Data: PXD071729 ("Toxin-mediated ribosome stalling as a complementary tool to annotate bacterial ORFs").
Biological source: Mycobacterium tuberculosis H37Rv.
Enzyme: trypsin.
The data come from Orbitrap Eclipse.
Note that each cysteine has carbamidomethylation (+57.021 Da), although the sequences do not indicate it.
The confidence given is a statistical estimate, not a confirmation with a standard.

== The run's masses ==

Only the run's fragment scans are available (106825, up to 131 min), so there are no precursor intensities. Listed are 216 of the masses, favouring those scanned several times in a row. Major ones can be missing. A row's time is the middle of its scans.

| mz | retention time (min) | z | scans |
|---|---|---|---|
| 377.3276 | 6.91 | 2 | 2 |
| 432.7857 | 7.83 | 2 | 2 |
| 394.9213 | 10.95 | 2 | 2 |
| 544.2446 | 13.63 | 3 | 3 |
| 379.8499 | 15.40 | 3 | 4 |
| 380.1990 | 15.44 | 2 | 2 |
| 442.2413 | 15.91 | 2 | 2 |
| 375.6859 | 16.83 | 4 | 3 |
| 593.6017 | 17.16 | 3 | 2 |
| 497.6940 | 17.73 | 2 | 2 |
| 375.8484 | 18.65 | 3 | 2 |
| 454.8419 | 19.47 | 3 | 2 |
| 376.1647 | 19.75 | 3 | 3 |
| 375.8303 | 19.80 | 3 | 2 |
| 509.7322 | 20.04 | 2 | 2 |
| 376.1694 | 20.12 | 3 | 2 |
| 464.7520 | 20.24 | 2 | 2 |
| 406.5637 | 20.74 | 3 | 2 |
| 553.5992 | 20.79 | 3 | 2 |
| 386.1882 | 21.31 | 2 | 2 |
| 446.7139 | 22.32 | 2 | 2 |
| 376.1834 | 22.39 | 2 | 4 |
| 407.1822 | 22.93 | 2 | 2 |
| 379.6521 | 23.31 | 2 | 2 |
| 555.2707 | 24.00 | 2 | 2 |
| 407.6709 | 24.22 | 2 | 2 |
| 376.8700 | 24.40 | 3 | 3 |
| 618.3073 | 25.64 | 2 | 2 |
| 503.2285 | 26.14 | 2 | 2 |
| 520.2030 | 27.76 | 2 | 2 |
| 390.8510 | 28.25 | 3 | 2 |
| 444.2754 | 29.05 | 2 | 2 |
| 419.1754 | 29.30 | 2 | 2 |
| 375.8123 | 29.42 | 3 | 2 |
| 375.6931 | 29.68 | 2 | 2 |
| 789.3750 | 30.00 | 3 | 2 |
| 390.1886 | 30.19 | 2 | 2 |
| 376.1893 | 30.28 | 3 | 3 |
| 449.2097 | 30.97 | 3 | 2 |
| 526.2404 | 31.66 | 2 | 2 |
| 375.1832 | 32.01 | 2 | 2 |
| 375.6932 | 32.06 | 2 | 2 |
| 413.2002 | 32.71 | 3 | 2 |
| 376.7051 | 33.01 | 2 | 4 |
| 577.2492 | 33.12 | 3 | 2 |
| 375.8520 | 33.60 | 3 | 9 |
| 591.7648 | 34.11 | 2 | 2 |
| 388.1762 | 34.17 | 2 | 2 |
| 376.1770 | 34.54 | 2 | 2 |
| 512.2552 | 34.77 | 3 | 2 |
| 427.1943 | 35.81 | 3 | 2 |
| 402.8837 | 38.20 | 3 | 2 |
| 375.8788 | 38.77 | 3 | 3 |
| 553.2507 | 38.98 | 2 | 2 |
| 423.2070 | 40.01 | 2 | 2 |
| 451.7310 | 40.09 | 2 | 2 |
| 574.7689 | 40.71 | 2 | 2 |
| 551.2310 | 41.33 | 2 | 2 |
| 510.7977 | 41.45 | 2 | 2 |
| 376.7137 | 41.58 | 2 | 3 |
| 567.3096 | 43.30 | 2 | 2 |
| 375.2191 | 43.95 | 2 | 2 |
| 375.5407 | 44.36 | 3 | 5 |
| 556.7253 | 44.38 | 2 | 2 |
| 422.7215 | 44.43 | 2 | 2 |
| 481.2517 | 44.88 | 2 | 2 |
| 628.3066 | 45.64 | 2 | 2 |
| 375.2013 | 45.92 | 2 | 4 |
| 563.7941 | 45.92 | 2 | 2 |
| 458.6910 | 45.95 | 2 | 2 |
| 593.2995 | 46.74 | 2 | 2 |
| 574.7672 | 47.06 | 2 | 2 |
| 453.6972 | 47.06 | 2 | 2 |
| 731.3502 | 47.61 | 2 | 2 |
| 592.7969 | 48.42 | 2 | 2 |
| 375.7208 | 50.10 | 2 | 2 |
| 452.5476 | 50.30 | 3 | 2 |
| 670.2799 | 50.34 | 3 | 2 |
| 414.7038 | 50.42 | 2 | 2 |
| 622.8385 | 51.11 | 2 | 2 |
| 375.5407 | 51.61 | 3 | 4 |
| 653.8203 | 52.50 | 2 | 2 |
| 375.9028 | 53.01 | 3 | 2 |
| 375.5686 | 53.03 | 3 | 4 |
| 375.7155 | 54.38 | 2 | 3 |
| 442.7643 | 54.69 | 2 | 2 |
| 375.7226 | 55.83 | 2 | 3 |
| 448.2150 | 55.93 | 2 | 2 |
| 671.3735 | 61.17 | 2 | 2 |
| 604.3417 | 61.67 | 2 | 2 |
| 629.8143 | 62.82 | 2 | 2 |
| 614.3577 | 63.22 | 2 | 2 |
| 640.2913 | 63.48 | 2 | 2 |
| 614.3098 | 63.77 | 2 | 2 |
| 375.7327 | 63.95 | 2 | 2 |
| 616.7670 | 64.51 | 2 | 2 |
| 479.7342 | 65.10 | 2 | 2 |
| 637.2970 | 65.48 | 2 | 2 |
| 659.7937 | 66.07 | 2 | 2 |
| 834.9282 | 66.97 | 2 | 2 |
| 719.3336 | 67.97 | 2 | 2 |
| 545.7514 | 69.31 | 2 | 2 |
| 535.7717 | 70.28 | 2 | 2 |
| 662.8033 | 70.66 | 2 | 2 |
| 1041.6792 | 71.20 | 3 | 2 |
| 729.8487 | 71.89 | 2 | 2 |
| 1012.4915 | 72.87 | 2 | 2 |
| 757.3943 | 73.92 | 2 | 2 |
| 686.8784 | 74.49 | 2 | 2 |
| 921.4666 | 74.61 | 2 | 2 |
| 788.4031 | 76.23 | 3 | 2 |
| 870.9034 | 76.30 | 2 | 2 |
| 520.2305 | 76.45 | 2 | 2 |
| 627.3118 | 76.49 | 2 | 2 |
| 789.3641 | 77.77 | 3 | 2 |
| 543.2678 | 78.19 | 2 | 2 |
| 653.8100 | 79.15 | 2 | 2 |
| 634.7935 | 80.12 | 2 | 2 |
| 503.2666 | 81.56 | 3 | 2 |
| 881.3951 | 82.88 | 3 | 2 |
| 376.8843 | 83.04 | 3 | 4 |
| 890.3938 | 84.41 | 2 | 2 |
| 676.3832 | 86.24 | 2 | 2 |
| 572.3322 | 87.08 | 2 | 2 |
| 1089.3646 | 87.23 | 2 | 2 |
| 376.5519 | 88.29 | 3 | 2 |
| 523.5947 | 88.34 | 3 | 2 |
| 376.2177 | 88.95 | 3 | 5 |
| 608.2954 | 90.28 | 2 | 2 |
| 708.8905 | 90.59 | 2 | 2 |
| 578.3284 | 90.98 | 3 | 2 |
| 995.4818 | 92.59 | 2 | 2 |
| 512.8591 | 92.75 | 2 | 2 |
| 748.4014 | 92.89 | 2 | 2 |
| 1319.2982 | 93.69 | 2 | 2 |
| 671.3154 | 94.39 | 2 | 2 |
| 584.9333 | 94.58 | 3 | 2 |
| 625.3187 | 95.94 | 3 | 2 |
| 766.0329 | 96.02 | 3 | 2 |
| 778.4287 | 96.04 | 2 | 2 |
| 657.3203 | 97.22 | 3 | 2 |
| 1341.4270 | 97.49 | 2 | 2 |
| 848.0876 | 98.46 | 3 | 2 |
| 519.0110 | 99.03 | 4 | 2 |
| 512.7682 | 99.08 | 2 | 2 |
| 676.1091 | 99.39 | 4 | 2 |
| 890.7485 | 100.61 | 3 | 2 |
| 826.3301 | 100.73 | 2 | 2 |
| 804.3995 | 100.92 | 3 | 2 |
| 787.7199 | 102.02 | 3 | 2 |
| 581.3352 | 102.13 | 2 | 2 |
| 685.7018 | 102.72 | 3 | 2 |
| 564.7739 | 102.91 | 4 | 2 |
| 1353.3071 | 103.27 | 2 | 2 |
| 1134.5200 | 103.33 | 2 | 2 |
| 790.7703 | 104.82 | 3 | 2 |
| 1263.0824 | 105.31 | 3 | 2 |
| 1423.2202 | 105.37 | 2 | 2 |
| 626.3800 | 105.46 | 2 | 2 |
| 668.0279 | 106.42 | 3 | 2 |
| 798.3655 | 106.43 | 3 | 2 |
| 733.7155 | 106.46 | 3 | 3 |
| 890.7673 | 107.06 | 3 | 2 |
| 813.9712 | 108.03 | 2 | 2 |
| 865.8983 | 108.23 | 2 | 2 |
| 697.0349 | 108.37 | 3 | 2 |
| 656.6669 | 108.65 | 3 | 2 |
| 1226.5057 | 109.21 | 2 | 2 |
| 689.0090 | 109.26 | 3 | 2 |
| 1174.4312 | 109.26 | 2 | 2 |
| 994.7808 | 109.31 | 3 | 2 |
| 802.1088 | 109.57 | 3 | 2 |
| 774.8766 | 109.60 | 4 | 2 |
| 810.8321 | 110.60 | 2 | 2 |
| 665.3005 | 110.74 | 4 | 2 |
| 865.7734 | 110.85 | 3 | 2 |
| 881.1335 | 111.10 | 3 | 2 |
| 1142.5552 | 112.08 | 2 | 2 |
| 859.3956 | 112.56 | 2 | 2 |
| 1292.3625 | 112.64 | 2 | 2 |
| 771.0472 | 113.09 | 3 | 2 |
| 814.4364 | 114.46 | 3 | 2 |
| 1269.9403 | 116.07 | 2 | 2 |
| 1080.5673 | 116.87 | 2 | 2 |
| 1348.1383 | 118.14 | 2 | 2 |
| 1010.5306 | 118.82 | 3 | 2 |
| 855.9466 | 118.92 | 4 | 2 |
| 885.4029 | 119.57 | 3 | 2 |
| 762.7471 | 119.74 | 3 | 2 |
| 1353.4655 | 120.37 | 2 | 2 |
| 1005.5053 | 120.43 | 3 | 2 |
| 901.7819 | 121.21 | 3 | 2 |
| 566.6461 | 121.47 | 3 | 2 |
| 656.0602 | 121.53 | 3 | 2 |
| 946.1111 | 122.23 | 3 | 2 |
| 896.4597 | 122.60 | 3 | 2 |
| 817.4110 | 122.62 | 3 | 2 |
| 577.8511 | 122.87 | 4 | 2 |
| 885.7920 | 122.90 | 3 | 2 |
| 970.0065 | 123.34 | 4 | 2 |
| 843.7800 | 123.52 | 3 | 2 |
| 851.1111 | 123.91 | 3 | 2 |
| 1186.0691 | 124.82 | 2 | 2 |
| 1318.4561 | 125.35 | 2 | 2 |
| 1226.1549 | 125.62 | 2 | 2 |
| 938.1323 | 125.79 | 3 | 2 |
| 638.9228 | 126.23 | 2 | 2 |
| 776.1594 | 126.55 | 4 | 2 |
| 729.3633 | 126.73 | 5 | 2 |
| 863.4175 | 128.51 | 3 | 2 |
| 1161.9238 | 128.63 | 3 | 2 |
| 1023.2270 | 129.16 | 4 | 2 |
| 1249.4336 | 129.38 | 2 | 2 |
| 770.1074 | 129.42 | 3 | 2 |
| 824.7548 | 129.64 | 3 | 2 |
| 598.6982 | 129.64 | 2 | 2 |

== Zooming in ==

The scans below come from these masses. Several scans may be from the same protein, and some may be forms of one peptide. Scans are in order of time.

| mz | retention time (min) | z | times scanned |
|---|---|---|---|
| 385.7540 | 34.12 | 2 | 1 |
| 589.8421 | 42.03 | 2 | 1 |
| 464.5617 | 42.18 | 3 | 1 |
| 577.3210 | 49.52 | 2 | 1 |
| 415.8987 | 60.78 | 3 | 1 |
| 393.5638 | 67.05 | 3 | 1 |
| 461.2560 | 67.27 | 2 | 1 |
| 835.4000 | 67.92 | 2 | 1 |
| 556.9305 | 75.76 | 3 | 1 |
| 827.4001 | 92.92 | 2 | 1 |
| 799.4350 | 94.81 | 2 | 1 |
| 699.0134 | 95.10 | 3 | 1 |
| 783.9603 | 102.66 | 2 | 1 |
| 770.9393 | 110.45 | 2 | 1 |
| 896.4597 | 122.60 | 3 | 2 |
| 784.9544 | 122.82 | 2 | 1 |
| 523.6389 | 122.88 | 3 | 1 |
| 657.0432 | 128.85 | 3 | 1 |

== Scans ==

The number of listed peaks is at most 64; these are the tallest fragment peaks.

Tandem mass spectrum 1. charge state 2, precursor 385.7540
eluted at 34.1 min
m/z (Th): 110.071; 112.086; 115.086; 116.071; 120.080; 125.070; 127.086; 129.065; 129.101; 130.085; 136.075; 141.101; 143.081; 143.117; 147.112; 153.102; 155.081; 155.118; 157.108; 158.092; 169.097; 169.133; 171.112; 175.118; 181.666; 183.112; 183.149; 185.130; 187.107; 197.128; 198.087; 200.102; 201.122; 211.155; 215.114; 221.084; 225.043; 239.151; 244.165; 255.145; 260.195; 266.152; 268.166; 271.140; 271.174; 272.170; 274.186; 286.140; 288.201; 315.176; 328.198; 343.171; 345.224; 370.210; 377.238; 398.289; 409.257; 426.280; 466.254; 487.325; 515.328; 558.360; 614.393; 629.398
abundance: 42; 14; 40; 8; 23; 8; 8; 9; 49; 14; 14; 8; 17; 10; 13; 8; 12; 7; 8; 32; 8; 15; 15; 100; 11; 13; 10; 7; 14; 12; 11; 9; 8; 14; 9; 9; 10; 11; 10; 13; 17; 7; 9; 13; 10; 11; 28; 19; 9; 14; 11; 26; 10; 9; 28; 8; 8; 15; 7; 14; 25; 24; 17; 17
Matched peaks:
175.118  y1
345.224  y3
515.328  y5
614.393  y6
426.280  b4
157.108  y1-H2O
158.092  y1-NH3
215.114  y2-NH3
328.198  y3-NH3
239.151  b2-NH3
409.257  b4-NH3
398.289  a4
377.238  precursor-NH3++
112.086  imm(R-NH3)
Putative peptide: RVAVLGR
Match confidence: 95%
Also possible: none close
Source protein: Phosphoglucosamine mutase (glmM, P9WN41)

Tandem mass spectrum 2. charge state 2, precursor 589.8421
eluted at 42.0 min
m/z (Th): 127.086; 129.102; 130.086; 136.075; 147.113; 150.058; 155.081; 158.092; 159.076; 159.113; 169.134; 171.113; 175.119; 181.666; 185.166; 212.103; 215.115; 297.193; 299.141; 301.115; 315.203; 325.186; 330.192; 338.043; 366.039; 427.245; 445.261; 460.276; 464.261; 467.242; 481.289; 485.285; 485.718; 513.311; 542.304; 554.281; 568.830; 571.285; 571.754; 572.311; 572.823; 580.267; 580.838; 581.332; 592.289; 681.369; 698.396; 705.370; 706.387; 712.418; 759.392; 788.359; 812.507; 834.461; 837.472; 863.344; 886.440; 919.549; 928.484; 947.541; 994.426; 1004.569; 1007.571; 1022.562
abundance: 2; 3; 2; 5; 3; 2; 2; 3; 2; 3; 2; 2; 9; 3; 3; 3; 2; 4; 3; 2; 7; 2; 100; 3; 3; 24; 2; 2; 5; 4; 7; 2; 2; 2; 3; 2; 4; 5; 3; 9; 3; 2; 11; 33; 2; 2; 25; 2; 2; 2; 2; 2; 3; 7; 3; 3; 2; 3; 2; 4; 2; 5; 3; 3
Matched peaks:
175.119  y1
698.396  y8
155.081  b2
212.103  b3
325.186  b4
481.289  b5
834.461  b10
947.541  b11
1004.569  b12
158.092  y1-NH3
215.115  y2-NH3
681.369  y8-NH3
837.472  y9-NH3
1007.571  y11-NH3
464.261  b5-NH3
127.086  a2
297.193  a4
919.549  a11
580.838  precursor-H2O++
581.332  precursor-NH3++
Putative peptide: GPGLRPAGAGIGR
Match confidence: 99%
Also possible: none close
Source protein: Phosphoglucosamine mutase (glmM, P9WN41)

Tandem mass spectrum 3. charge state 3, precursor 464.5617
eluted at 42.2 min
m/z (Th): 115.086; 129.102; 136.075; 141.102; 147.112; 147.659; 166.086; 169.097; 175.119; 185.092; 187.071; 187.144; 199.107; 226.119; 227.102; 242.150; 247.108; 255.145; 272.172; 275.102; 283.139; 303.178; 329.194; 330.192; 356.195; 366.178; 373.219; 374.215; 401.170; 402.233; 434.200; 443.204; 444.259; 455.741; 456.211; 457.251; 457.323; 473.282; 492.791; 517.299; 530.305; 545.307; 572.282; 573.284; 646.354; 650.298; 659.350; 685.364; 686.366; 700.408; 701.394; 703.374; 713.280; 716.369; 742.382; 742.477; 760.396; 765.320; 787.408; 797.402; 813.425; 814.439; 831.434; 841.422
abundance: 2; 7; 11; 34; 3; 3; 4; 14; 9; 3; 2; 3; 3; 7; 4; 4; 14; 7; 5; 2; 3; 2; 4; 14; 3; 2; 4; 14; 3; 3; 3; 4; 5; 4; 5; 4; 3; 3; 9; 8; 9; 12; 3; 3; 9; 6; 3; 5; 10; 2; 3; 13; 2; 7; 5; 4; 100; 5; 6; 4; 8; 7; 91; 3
Matched peaks:
175.119  y1
303.178  y2
374.215  y3
473.282  y4
530.305  y5
659.350  y6
247.108  b2
Putative peptide: VM[Oxidation]VEAADEGVAQR at M+1
Match confidence: 90%
Also possible: none close
Source protein: Phosphoglucosamine mutase (glmM, P9WN41)

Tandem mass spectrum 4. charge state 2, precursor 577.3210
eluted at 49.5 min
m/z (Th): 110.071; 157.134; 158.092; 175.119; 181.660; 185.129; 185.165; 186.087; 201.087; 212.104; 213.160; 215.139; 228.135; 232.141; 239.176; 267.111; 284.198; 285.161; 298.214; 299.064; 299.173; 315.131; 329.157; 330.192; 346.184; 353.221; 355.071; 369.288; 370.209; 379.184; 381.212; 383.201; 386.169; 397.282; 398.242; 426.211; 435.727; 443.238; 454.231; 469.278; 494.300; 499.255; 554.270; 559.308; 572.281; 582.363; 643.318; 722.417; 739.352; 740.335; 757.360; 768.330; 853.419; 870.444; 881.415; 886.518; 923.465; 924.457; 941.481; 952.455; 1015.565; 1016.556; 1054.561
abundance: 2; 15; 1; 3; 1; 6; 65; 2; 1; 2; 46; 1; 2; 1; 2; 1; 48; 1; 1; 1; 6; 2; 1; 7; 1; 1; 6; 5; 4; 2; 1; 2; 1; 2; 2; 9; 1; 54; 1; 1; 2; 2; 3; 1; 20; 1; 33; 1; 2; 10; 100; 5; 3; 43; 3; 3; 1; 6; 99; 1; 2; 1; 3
Matched peaks:
175.119  y1
232.141  y2
346.184  y3
443.238  y4
572.281  y5
643.318  y6
757.360  y7
379.184  y7++
870.444  y8
435.727  y8++
941.481  y9
1054.561  y10
213.160  b2
284.198  b3
397.282  b4
582.363  b6
158.092  y1-NH3
329.157  y3-NH3
426.211  y4-NH3
554.270  y5-H2O
739.352  y7-H2O
740.335  y7-NH3
853.419  y8-NH3
923.465  y9-H2O
924.457  y9-NH3
494.300  b5-NH3
185.165  a2
369.288  a4
157.134  int. IA-CO
185.129  int. IA
186.087  int. NA
201.087  int. AE
212.104  int. PN
228.135  int. IN
298.214  int. IAI
299.173  int. AIN
315.131  int. NAE
370.209  int. AINA
Putative peptide: VIAINAEPNGR
Match confidence: 99%
Also possible: none close
Source protein: Phosphoglucosamine mutase (glmM, P9WN41)

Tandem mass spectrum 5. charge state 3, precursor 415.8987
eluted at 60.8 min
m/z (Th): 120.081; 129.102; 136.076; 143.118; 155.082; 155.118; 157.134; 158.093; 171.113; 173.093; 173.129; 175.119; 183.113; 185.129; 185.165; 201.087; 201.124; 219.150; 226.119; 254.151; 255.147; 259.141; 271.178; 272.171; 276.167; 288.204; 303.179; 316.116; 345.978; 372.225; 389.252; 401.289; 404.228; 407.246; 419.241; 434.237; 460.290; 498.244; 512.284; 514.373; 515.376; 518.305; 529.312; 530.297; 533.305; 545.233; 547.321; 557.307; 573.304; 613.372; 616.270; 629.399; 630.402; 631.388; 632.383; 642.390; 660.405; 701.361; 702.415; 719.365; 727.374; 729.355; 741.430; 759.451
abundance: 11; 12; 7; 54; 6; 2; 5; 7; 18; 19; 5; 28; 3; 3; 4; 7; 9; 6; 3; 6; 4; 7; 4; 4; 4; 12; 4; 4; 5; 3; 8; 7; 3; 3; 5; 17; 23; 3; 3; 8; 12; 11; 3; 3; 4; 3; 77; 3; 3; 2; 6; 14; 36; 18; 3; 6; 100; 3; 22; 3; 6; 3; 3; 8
Matched peaks:
175.119  y1
434.237  y4
533.305  y5
719.365  y7
185.129  b2
158.093  y1-NH3
701.361  y7-H2O
157.134  a2
Putative peptide: LAATVADAVSTAR
Match confidence: 90%
Also possible: none close
Source protein: Phosphoglucosamine mutase (glmM, P9WN41)
Likely also present: AEDLLIR/2 at m/z 415.24, with b2 201.087, y2 288.204, b3 316.116, y3 401.289, y4 514.373, y5 629.399

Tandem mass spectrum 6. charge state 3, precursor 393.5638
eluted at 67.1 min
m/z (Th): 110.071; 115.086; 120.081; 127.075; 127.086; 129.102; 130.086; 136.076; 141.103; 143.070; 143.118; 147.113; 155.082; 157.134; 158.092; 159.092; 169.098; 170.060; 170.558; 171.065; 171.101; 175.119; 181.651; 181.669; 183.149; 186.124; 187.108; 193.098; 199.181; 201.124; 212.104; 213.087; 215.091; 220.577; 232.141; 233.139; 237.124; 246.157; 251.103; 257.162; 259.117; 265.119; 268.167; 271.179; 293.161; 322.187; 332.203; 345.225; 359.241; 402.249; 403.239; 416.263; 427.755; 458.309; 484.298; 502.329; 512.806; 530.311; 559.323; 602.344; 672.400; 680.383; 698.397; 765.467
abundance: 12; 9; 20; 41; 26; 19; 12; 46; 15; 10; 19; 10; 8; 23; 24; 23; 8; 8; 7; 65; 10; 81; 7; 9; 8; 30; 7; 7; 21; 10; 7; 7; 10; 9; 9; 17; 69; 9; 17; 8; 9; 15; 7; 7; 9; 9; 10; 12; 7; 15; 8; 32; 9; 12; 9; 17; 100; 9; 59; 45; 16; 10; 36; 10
Same neutral mass as scan 2, at another charge, but 25 min later. The peaks in common include scan 2's b2, b3, y1 and y8.
Matched peaks:
175.119  y1
232.141  y2
345.225  y3
402.249  y4
530.311  y6
698.397  y8
427.755  y9++
484.298  y10++
512.806  y11++
155.082  b2
212.104  b3
158.092  y1-NH3
127.086  a2
268.167  int. PGL
Putative peptide: GPGLRPAGAGIGR
Match confidence: 99%
Also possible: none close
Source protein: Phosphoglucosamine mutase (glmM, P9WN41)

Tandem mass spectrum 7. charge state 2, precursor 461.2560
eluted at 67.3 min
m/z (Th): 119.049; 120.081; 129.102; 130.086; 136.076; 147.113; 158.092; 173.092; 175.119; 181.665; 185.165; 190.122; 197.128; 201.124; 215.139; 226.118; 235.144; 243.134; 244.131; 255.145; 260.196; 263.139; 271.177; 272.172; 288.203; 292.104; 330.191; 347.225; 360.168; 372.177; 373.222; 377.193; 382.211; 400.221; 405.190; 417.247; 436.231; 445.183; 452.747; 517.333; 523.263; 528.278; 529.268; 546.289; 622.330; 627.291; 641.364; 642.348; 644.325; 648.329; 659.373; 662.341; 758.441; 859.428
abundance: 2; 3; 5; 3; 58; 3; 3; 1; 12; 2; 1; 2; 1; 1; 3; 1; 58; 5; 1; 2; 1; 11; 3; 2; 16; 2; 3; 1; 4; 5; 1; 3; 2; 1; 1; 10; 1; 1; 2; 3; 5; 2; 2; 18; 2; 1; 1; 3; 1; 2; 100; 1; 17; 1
Matched peaks:
175.119  y1
288.203  y2
417.247  y3
546.289  y4
659.373  y5
330.191  y5++
758.441  y6
263.139  b2
158.092  y1-NH3
271.177  y2-NH3
400.221  y3-NH3
528.278  y4-H2O
641.364  y5-H2O
642.348  y5-NH3
235.144  a2
452.747  precursor-NH3++
215.139  int. LE-CO
243.134  int. LE
372.177  int. LEE
136.076  imm(Y)
Putative peptide: YVLEELR
Match confidence: 99%
Also possible: none close
Source protein: Phosphoglucosamine mutase (glmM, P9WN41)

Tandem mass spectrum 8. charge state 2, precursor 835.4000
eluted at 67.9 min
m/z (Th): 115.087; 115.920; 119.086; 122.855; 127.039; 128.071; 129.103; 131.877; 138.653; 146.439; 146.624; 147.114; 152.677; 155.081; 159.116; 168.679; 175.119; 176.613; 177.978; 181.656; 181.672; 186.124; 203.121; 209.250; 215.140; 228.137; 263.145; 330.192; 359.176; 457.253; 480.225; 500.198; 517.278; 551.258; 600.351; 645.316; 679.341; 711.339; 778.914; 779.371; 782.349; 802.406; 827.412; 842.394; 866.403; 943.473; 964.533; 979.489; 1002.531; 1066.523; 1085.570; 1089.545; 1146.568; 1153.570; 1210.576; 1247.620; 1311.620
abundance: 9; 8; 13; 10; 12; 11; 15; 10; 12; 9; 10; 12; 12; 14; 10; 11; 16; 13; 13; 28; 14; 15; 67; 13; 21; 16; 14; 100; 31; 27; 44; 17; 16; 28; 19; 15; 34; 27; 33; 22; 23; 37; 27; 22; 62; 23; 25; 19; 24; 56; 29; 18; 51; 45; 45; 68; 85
Matched peaks:
175.119  y1
480.225  y4
551.258  y5
779.371  y7
866.403  y8
979.489  y9
1066.523  y10
1210.576  y12
1311.620  y13
359.176  b3
600.351  y6-CH4SO
802.406  y8-CH4SO
1247.620  y13-CH4SO
711.339  y14-H2O++
203.121  a2
Putative peptide: MVQTGSSLSDLASAM[Oxidation]R
Match confidence: 99%
Also possible: none close
Source protein: Phosphoglucosamine mutase (glmM, P9WN41)

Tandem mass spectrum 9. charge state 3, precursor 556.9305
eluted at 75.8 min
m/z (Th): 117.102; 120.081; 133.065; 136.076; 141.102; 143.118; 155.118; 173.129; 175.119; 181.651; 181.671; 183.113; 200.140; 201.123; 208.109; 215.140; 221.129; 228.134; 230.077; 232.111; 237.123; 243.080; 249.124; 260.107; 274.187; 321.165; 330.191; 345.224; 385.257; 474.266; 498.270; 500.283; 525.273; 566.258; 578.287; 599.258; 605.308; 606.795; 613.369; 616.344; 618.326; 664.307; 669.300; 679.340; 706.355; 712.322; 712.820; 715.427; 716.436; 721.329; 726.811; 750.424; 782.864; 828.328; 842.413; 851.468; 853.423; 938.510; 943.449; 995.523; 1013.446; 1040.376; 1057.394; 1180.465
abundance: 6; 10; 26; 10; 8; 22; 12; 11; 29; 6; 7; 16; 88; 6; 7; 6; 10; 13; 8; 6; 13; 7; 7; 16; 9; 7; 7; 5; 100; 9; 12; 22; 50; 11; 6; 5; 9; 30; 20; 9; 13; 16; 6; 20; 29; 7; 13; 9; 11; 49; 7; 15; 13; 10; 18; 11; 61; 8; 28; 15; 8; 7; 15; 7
Matched peaks:
175.119  y1
385.257  y3
500.283  y4
613.369  y5
750.424  y6
851.468  y7
938.510  y8
995.523  y9
498.270  y9++
578.287  y10++
606.795  y11++
664.307  y12++
721.329  y13++
228.134  b2
712.322  y13-H2O++
712.820  y13-NH3++
200.140  a2
230.077  int. ND
Putative peptide: NINDGCGSTHLDPLR
Match confidence: 99%
Also possible: none close
Source protein: Phosphoglucosamine mutase (glmM, P9WN41)
Likely also present: VCFTMAEVR/2 at m/z 556.77, with b2 260.107, y2 274.187, y4 474.266, y5 605.308, y6 706.355, y7 853.423

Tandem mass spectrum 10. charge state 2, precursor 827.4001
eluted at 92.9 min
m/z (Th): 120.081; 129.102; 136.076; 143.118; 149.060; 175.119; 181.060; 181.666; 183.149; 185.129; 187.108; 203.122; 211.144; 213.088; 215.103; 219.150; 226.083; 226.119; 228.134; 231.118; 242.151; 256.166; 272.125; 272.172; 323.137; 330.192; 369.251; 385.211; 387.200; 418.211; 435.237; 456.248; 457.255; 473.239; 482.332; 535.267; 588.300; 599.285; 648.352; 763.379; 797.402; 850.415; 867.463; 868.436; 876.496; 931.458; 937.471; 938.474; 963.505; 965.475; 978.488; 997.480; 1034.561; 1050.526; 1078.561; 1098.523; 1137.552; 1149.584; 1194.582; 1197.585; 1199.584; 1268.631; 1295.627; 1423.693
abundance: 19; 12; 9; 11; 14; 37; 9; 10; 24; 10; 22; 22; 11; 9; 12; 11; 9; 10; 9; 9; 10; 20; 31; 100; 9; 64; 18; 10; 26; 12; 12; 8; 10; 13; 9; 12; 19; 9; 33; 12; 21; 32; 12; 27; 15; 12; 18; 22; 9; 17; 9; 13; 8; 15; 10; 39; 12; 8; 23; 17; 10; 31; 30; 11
Relative to scan 8, this peptide measures about 16.00 Da lighter. Shared peaks include that scan's y1. Shifted by that mass: scan 8's y5 to 535.267, y7 to 763.379, y8 to 850.415, y9 to 963.505, y10 to 1050.526.
Matched peaks:
175.119  y1
535.267  y5
648.352  y6
763.379  y7
850.415  y8
963.505  y9
1050.526  y10
1137.552  y11
1194.582  y12
1295.627  y13
1423.693  y14
231.118  b2
473.239  y9-H2O++
203.122  a2
Putative peptide: MVQTGSSLSDLASAMR
Match confidence: 99%
Also possible: none close
Source protein: Phosphoglucosamine mutase (glmM, P9WN41)

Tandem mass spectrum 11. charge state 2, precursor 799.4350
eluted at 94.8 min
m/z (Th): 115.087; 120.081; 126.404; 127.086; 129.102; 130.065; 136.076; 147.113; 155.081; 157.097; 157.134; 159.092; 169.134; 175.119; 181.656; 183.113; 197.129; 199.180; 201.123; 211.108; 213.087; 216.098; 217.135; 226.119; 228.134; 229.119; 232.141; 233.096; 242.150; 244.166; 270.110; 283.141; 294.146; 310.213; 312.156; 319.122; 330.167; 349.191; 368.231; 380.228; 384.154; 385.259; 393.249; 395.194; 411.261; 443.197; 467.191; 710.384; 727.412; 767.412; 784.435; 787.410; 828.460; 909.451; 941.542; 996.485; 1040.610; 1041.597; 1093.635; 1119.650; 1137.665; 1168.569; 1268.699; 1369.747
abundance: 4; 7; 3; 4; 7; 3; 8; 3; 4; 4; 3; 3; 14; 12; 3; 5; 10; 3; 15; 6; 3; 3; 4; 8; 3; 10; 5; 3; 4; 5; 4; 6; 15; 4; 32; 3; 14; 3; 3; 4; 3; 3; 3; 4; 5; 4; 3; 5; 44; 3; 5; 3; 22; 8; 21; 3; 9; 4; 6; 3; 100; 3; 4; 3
Matched peaks:
175.119  y1
385.259  y3
727.412  y7
828.460  y8
941.542  y9
1040.610  y10
1137.665  y11
1268.699  y12
1369.747  y13
229.119  b2
330.167  b3
368.231  y3-NH3
710.384  y7-NH3
1119.650  y11-H2O
211.108  b2-H2O
312.156  b3-H2O
443.197  b4-H2O
201.123  a2
127.086  int. PG-CO
155.081  int. PG
169.134  int. PV-CO
197.129  int. PV
233.096  int. TM
310.213  int. PVL
411.261  int. PVLT
Putative peptide: EVTMPVLTPGSTPLR
Match confidence: 99%
Also possible: none close
Source protein: Conserved protein (Rv3683, I6X827)

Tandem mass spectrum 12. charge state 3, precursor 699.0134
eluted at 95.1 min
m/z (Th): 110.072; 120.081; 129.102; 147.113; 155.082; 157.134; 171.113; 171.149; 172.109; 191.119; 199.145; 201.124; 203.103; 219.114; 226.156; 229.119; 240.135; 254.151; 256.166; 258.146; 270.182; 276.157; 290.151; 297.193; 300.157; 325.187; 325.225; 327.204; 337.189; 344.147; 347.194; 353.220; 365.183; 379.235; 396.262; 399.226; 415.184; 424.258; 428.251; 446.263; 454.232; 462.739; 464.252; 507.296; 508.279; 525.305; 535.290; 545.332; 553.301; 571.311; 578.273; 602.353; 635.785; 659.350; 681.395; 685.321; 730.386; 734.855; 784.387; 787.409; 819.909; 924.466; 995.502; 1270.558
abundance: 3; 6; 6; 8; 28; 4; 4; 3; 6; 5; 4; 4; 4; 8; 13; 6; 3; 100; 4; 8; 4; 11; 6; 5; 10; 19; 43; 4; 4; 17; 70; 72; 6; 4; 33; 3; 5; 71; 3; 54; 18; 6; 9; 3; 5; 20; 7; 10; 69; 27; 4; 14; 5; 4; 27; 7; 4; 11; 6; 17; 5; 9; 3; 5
Matched peaks:
172.109  y3++
659.350  y7
730.386  y8
787.409  y9
924.466  y10
462.739  y10++
995.502  y11
578.273  y12++
1270.558  y13
635.785  y13++
685.321  y14++
734.855  y15++
784.387  y16++
819.909  y17++
229.119  b2
344.147  b3
201.124  a2
110.072  imm(H)
Putative peptide: LDDLAVVVDCAHGAASSAAPR
Match confidence: 90%
Also possible: none close
Source protein: Phosphoglucosamine mutase (glmM, P9WN41)

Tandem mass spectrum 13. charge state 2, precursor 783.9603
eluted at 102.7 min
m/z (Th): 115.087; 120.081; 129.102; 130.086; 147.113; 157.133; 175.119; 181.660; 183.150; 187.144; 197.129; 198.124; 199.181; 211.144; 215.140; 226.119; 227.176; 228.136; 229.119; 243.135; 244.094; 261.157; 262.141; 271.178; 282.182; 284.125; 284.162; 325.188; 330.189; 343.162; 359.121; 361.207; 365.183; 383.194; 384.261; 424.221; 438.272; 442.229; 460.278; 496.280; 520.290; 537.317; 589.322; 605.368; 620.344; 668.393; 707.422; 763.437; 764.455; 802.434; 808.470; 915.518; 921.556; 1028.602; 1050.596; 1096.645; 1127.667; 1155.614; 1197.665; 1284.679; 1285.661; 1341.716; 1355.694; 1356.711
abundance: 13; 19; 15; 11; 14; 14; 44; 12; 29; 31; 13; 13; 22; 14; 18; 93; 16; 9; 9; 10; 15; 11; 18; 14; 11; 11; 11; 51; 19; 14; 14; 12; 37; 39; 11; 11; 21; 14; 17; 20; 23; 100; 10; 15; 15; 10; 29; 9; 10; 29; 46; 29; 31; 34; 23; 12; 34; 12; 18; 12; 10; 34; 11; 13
Matched peaks:
147.113  y1
262.141  y2
361.207  y3
460.278  y4
589.322  y5
802.434  y7
915.518  y8
1028.602  y9
1127.667  y10
215.140  b2
129.102  y1-H2O
130.086  y1-NH3
197.129  b2-H2O
187.144  a2
Putative peptide: TLPQVLINVEVVDK
Match confidence: 99%
Also possible: none close
Source protein: Phosphoglucosamine mutase (glmM, P9WN41)
Likely also present: LLGSFELTGIPPAPR/2 at m/z 784.45, with y1 175.119, b2 227.176, y5 537.317, y7 707.422, y8 808.470, y9 921.556, y10 1050.596, y11 1197.665, y13 1341.716

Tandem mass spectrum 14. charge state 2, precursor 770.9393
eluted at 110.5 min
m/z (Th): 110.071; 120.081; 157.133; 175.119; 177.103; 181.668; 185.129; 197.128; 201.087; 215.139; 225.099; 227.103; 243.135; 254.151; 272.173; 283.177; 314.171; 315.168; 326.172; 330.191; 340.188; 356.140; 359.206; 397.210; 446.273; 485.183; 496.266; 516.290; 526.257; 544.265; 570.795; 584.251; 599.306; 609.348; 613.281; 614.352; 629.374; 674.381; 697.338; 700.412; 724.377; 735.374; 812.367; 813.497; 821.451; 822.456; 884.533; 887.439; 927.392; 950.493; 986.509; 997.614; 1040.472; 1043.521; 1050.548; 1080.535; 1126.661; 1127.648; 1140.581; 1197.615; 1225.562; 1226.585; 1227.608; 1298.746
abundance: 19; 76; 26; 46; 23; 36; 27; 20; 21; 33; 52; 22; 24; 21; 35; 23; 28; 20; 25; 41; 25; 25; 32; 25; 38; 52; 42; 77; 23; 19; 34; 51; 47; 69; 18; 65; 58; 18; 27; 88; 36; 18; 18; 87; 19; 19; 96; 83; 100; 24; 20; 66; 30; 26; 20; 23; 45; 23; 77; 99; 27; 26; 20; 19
Matched peaks:
175.119  y1
516.290  y6
629.374  y7
700.412  y8
813.497  y9
884.533  y10
997.614  y11
1126.661  y12
1298.746  y14
243.135  b2
544.265  b5
326.172  b3-H2O
397.210  b4-H2O
526.257  b5-H2O
215.139  a2
314.171  int. AEL
Putative peptide: ELTAELALALGAAAAR
Match confidence: 99%
Also possible: none close
Source protein: Phosphoglucosamine mutase (glmM, P9WN41)
Likely also present: SHMEVLDDLNAIGFANGVGPGVYDIHSPR/4 at m/z 770.88, with b2 225.099, y2 272.173, b3 356.140, y3 359.206, b4 485.183, y4 496.266, b5 584.251, y5 609.348, b6 697.338, y6 724.377, b7 812.367, y7 887.439, b8 927.392, y8 986.509, b9 1040.472, y10 1140.581, b11 1225.562

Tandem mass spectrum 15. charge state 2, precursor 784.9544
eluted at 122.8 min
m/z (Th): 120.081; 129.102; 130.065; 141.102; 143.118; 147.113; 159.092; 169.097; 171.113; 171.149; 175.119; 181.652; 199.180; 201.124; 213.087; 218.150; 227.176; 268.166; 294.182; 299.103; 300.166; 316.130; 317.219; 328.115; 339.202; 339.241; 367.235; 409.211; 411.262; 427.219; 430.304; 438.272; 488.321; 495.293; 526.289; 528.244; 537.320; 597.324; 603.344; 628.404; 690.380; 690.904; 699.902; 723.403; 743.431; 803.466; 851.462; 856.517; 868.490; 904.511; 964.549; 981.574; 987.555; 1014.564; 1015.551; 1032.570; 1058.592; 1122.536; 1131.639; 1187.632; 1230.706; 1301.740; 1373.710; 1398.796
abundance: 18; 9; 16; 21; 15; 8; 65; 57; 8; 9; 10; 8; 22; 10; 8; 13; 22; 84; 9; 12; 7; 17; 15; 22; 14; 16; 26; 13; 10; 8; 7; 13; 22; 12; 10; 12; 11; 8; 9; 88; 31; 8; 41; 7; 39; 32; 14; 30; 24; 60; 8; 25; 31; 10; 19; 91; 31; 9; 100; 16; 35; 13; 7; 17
Matched peaks:
175.119  y1
488.321  y4
603.344  y5
690.380  y6
803.466  y7
904.511  y8
1032.570  y9
1131.639  y10
1230.706  y11
1301.740  y12
1398.796  y13
699.902  y13++
171.113  b2
268.166  b3
339.202  b4
438.272  b5
1014.564  y9-H2O
1015.551  y9-NH3
143.118  a2
141.102  int. PA-CO
169.097  int. PA
199.180  int. LL-CO
201.124  int. LS
227.176  int. LL
367.235  int. VPAV
495.293  int. PAVVQ
Putative peptide: AVPAVVQTLSDLLSR
Match confidence: 99%
Also possible: none close
Source protein: Conserved protein (Rv3683, I6X827)

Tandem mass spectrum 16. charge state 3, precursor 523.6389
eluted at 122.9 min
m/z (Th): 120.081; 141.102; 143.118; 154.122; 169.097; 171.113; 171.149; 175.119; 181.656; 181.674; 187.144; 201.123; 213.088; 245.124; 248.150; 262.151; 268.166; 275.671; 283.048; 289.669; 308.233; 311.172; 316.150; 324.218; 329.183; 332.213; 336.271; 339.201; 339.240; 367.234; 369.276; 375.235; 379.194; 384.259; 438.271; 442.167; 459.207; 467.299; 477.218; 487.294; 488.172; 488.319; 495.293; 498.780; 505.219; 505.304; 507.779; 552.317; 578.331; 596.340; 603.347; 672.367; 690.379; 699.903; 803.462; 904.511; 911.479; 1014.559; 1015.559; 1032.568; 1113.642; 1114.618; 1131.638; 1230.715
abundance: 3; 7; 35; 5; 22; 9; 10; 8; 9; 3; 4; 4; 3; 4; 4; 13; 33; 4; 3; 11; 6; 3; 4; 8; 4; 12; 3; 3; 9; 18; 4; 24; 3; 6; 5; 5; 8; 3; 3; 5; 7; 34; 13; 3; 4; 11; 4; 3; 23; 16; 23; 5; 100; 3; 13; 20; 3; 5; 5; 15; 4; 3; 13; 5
The same neutral mass as scan 15, in a different charge state and at about the same time. The peaks in common include scan 15's y5, y6, y7, y8, y9, y10, y11 and y13++.
Matched peaks:
175.119  y1
262.151  y2
375.235  y3
488.319  y4
603.347  y5
690.379  y6
803.462  y7
904.511  y8
1032.568  y9
1131.638  y10
1230.715  y11
699.903  y13++
171.113  b2
268.166  b3
339.201  b4
438.271  b5
245.124  y2-NH3
672.367  y6-H2O
1014.559  y9-H2O
507.779  y9-H2O++
1114.618  y10-NH3
143.118  a2
141.102  int. PA-CO
169.097  int. PA
201.123  int. LS
311.172  int. VQT-H2O
316.150  int. LSD
329.183  int. VQT
367.234  int. VPAV
495.293  int. PAVVQ
596.340  int. PAVVQT
1015.559  y9-H2O M+1
Putative peptide: AVPAVVQTLSDLLSR
Match confidence: 99%
Also possible: none close
Source protein: Conserved protein (Rv3683, I6X827)

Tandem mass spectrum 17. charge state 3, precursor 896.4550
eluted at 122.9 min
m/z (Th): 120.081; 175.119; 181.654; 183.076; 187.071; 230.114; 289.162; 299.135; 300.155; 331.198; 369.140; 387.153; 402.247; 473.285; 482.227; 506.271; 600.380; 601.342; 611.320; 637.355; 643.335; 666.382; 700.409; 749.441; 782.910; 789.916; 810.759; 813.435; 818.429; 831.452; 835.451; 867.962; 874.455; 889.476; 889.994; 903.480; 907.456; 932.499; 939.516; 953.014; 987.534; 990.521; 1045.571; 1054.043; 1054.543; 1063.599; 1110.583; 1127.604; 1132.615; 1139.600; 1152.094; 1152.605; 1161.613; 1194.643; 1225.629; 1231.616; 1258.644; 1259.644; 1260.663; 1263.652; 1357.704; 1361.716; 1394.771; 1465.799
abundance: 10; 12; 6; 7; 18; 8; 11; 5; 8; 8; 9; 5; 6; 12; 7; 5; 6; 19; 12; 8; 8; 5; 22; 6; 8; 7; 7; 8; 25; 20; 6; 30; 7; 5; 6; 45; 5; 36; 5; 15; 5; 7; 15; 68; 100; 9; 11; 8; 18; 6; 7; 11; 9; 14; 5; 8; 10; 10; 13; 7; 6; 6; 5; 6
Matched peaks:
175.119  y1
506.271  y4
643.335  y5
813.435  y7
1127.604  y10
1258.644  y11
1357.704  y12
387.153  b4
749.441  y7-CH4SO
1063.599  y10-CH4SO
1110.583  y10-NH3
1194.643  y11-CH4SO
1465.799  y14-CH4SO
183.076  b2-H2O
369.140  b4-H2O
482.227  b5-H2O
230.114  a3
1259.644  y11 M+1
Putative peptide: EAGELACNTLVATVMSNLGLHLAM[Oxidation]R
Match confidence: 90%
Also possible: none close
Source protein: Phosphoglucosamine mutase (glmM, P9WN41)
Likely also present: TQIADRPARPDETLAVAVSDITQSLTMVQAINR/4 at m/z 895.97, with y2 289.162, y3 402.247, y4 473.285, y5 601.342, y6 700.409, y7 831.452, y8 932.499, y10 1132.615, y12 1361.716

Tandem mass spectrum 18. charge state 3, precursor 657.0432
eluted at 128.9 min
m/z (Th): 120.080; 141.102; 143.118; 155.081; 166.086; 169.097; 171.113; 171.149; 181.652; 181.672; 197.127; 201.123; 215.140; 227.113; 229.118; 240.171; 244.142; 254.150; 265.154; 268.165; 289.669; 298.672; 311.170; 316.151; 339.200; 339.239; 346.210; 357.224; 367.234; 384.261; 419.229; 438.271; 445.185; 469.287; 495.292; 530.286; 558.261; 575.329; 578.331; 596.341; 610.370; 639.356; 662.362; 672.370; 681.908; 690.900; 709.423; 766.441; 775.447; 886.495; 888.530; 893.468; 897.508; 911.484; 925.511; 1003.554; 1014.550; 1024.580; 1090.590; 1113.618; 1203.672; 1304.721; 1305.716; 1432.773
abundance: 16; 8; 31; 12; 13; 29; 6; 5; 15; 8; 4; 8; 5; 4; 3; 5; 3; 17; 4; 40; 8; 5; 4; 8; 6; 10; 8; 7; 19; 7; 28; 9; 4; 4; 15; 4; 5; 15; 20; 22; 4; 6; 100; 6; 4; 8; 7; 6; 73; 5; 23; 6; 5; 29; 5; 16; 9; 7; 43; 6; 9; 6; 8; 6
Against scan 16, this peptide measures about 400.21 Da heavier. The peaks in common include that scan's b2, b3, b4 and b5. Moved by the same mass: scan 16's y1 to 575.329 (y5 here), y2 to 662.362 (y6 here), y3 to 775.447 (y7 here), y4 to 888.530 (y8 here), y5 to 1003.554 (y9 here).
Matched peaks:
166.086  y1
265.154  y2
419.229  y4
575.329  y5
662.362  y6
775.447  y7
888.530  y8
1003.554  y9
1090.590  y10
1203.672  y11
1304.721  y12
1432.773  y13
171.113  b2
268.165  b3
339.200  b4
438.271  b5
766.441  b8
143.118  a2
240.171  a3
141.102  int. PA-CO
155.081  int. PG
169.097  int. PA
197.127  int. VP
201.123  int. LS
215.140  int. TL
229.118  int. DL
244.142  int. SR
254.150  int. PGV
316.151  int. LSD
357.224  int. LSR
367.234  int. VPAV
495.292  int. PAVVQ
596.341  int. PAVVQT
120.080  imm(F)
1305.716  y12 M+1
Putative peptide: AVPAVVQTLSDLLSRPGVF
Match confidence: 99%
Also possible: none close
Source protein: Conserved protein (Rv3683, I6X827)

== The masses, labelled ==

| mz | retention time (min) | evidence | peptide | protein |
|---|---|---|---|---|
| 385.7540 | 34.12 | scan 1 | RVAVLGR | glmM |
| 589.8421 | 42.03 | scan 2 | GPGLRPAGAGIGR | glmM |
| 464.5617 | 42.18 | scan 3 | VM[Oxidation]VEAADEGVAQR at M+1 | glmM |
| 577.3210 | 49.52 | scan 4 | VIAINAEPNGR | glmM |
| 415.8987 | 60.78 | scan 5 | LAATVADAVSTAR | glmM |
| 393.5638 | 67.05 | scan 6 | GPGLRPAGAGIGR | glmM |
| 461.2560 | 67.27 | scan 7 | YVLEELR | glmM |
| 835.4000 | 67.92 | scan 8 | MVQTGSSLSDLASAM[Oxidation]R | glmM |
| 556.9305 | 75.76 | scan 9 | NINDGCGSTHLDPLR | glmM |
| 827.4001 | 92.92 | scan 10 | MVQTGSSLSDLASAMR | glmM |
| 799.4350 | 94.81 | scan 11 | EVTMPVLTPGSTPLR | Conserved protein (I6X827) |
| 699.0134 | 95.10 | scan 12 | LDDLAVVVDCAHGAASSAAPR | glmM |
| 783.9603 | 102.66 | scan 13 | TLPQVLINVEVVDK | glmM |
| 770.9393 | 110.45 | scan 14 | ELTAELALALGAAAAR | glmM |
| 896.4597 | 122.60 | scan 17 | EAGELACNTLVATVMSNLGLHLAM[Oxidation]R | glmM |
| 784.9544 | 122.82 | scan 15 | AVPAVVQTLSDLLSR | Conserved protein (I6X827) |
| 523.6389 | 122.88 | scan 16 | AVPAVVQTLSDLLSR | Conserved protein (I6X827) |
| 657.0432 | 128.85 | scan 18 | AVPAVVQTLSDLLSRPGVF | Conserved protein (I6X827) |

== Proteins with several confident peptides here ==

- Scans 1, 2, 3, 4, 5, 6, 7, 8, 9, 10, 12, 13, 14 and 17: 12 peptides of Phosphoglucosamine mutase (glmM, P9WN41). These scans cover residues 17-32, 43-49, 139-151, 174-194, 203-228, 274-298, 313-319, 355-384 and 423-448 of its 448 residues.
- Scans 11, 15, 16 and 18: 3 peptides of Conserved protein (Rv3683, I6X827). These scans cover residues 38-52 and 95-113 of its 319 residues.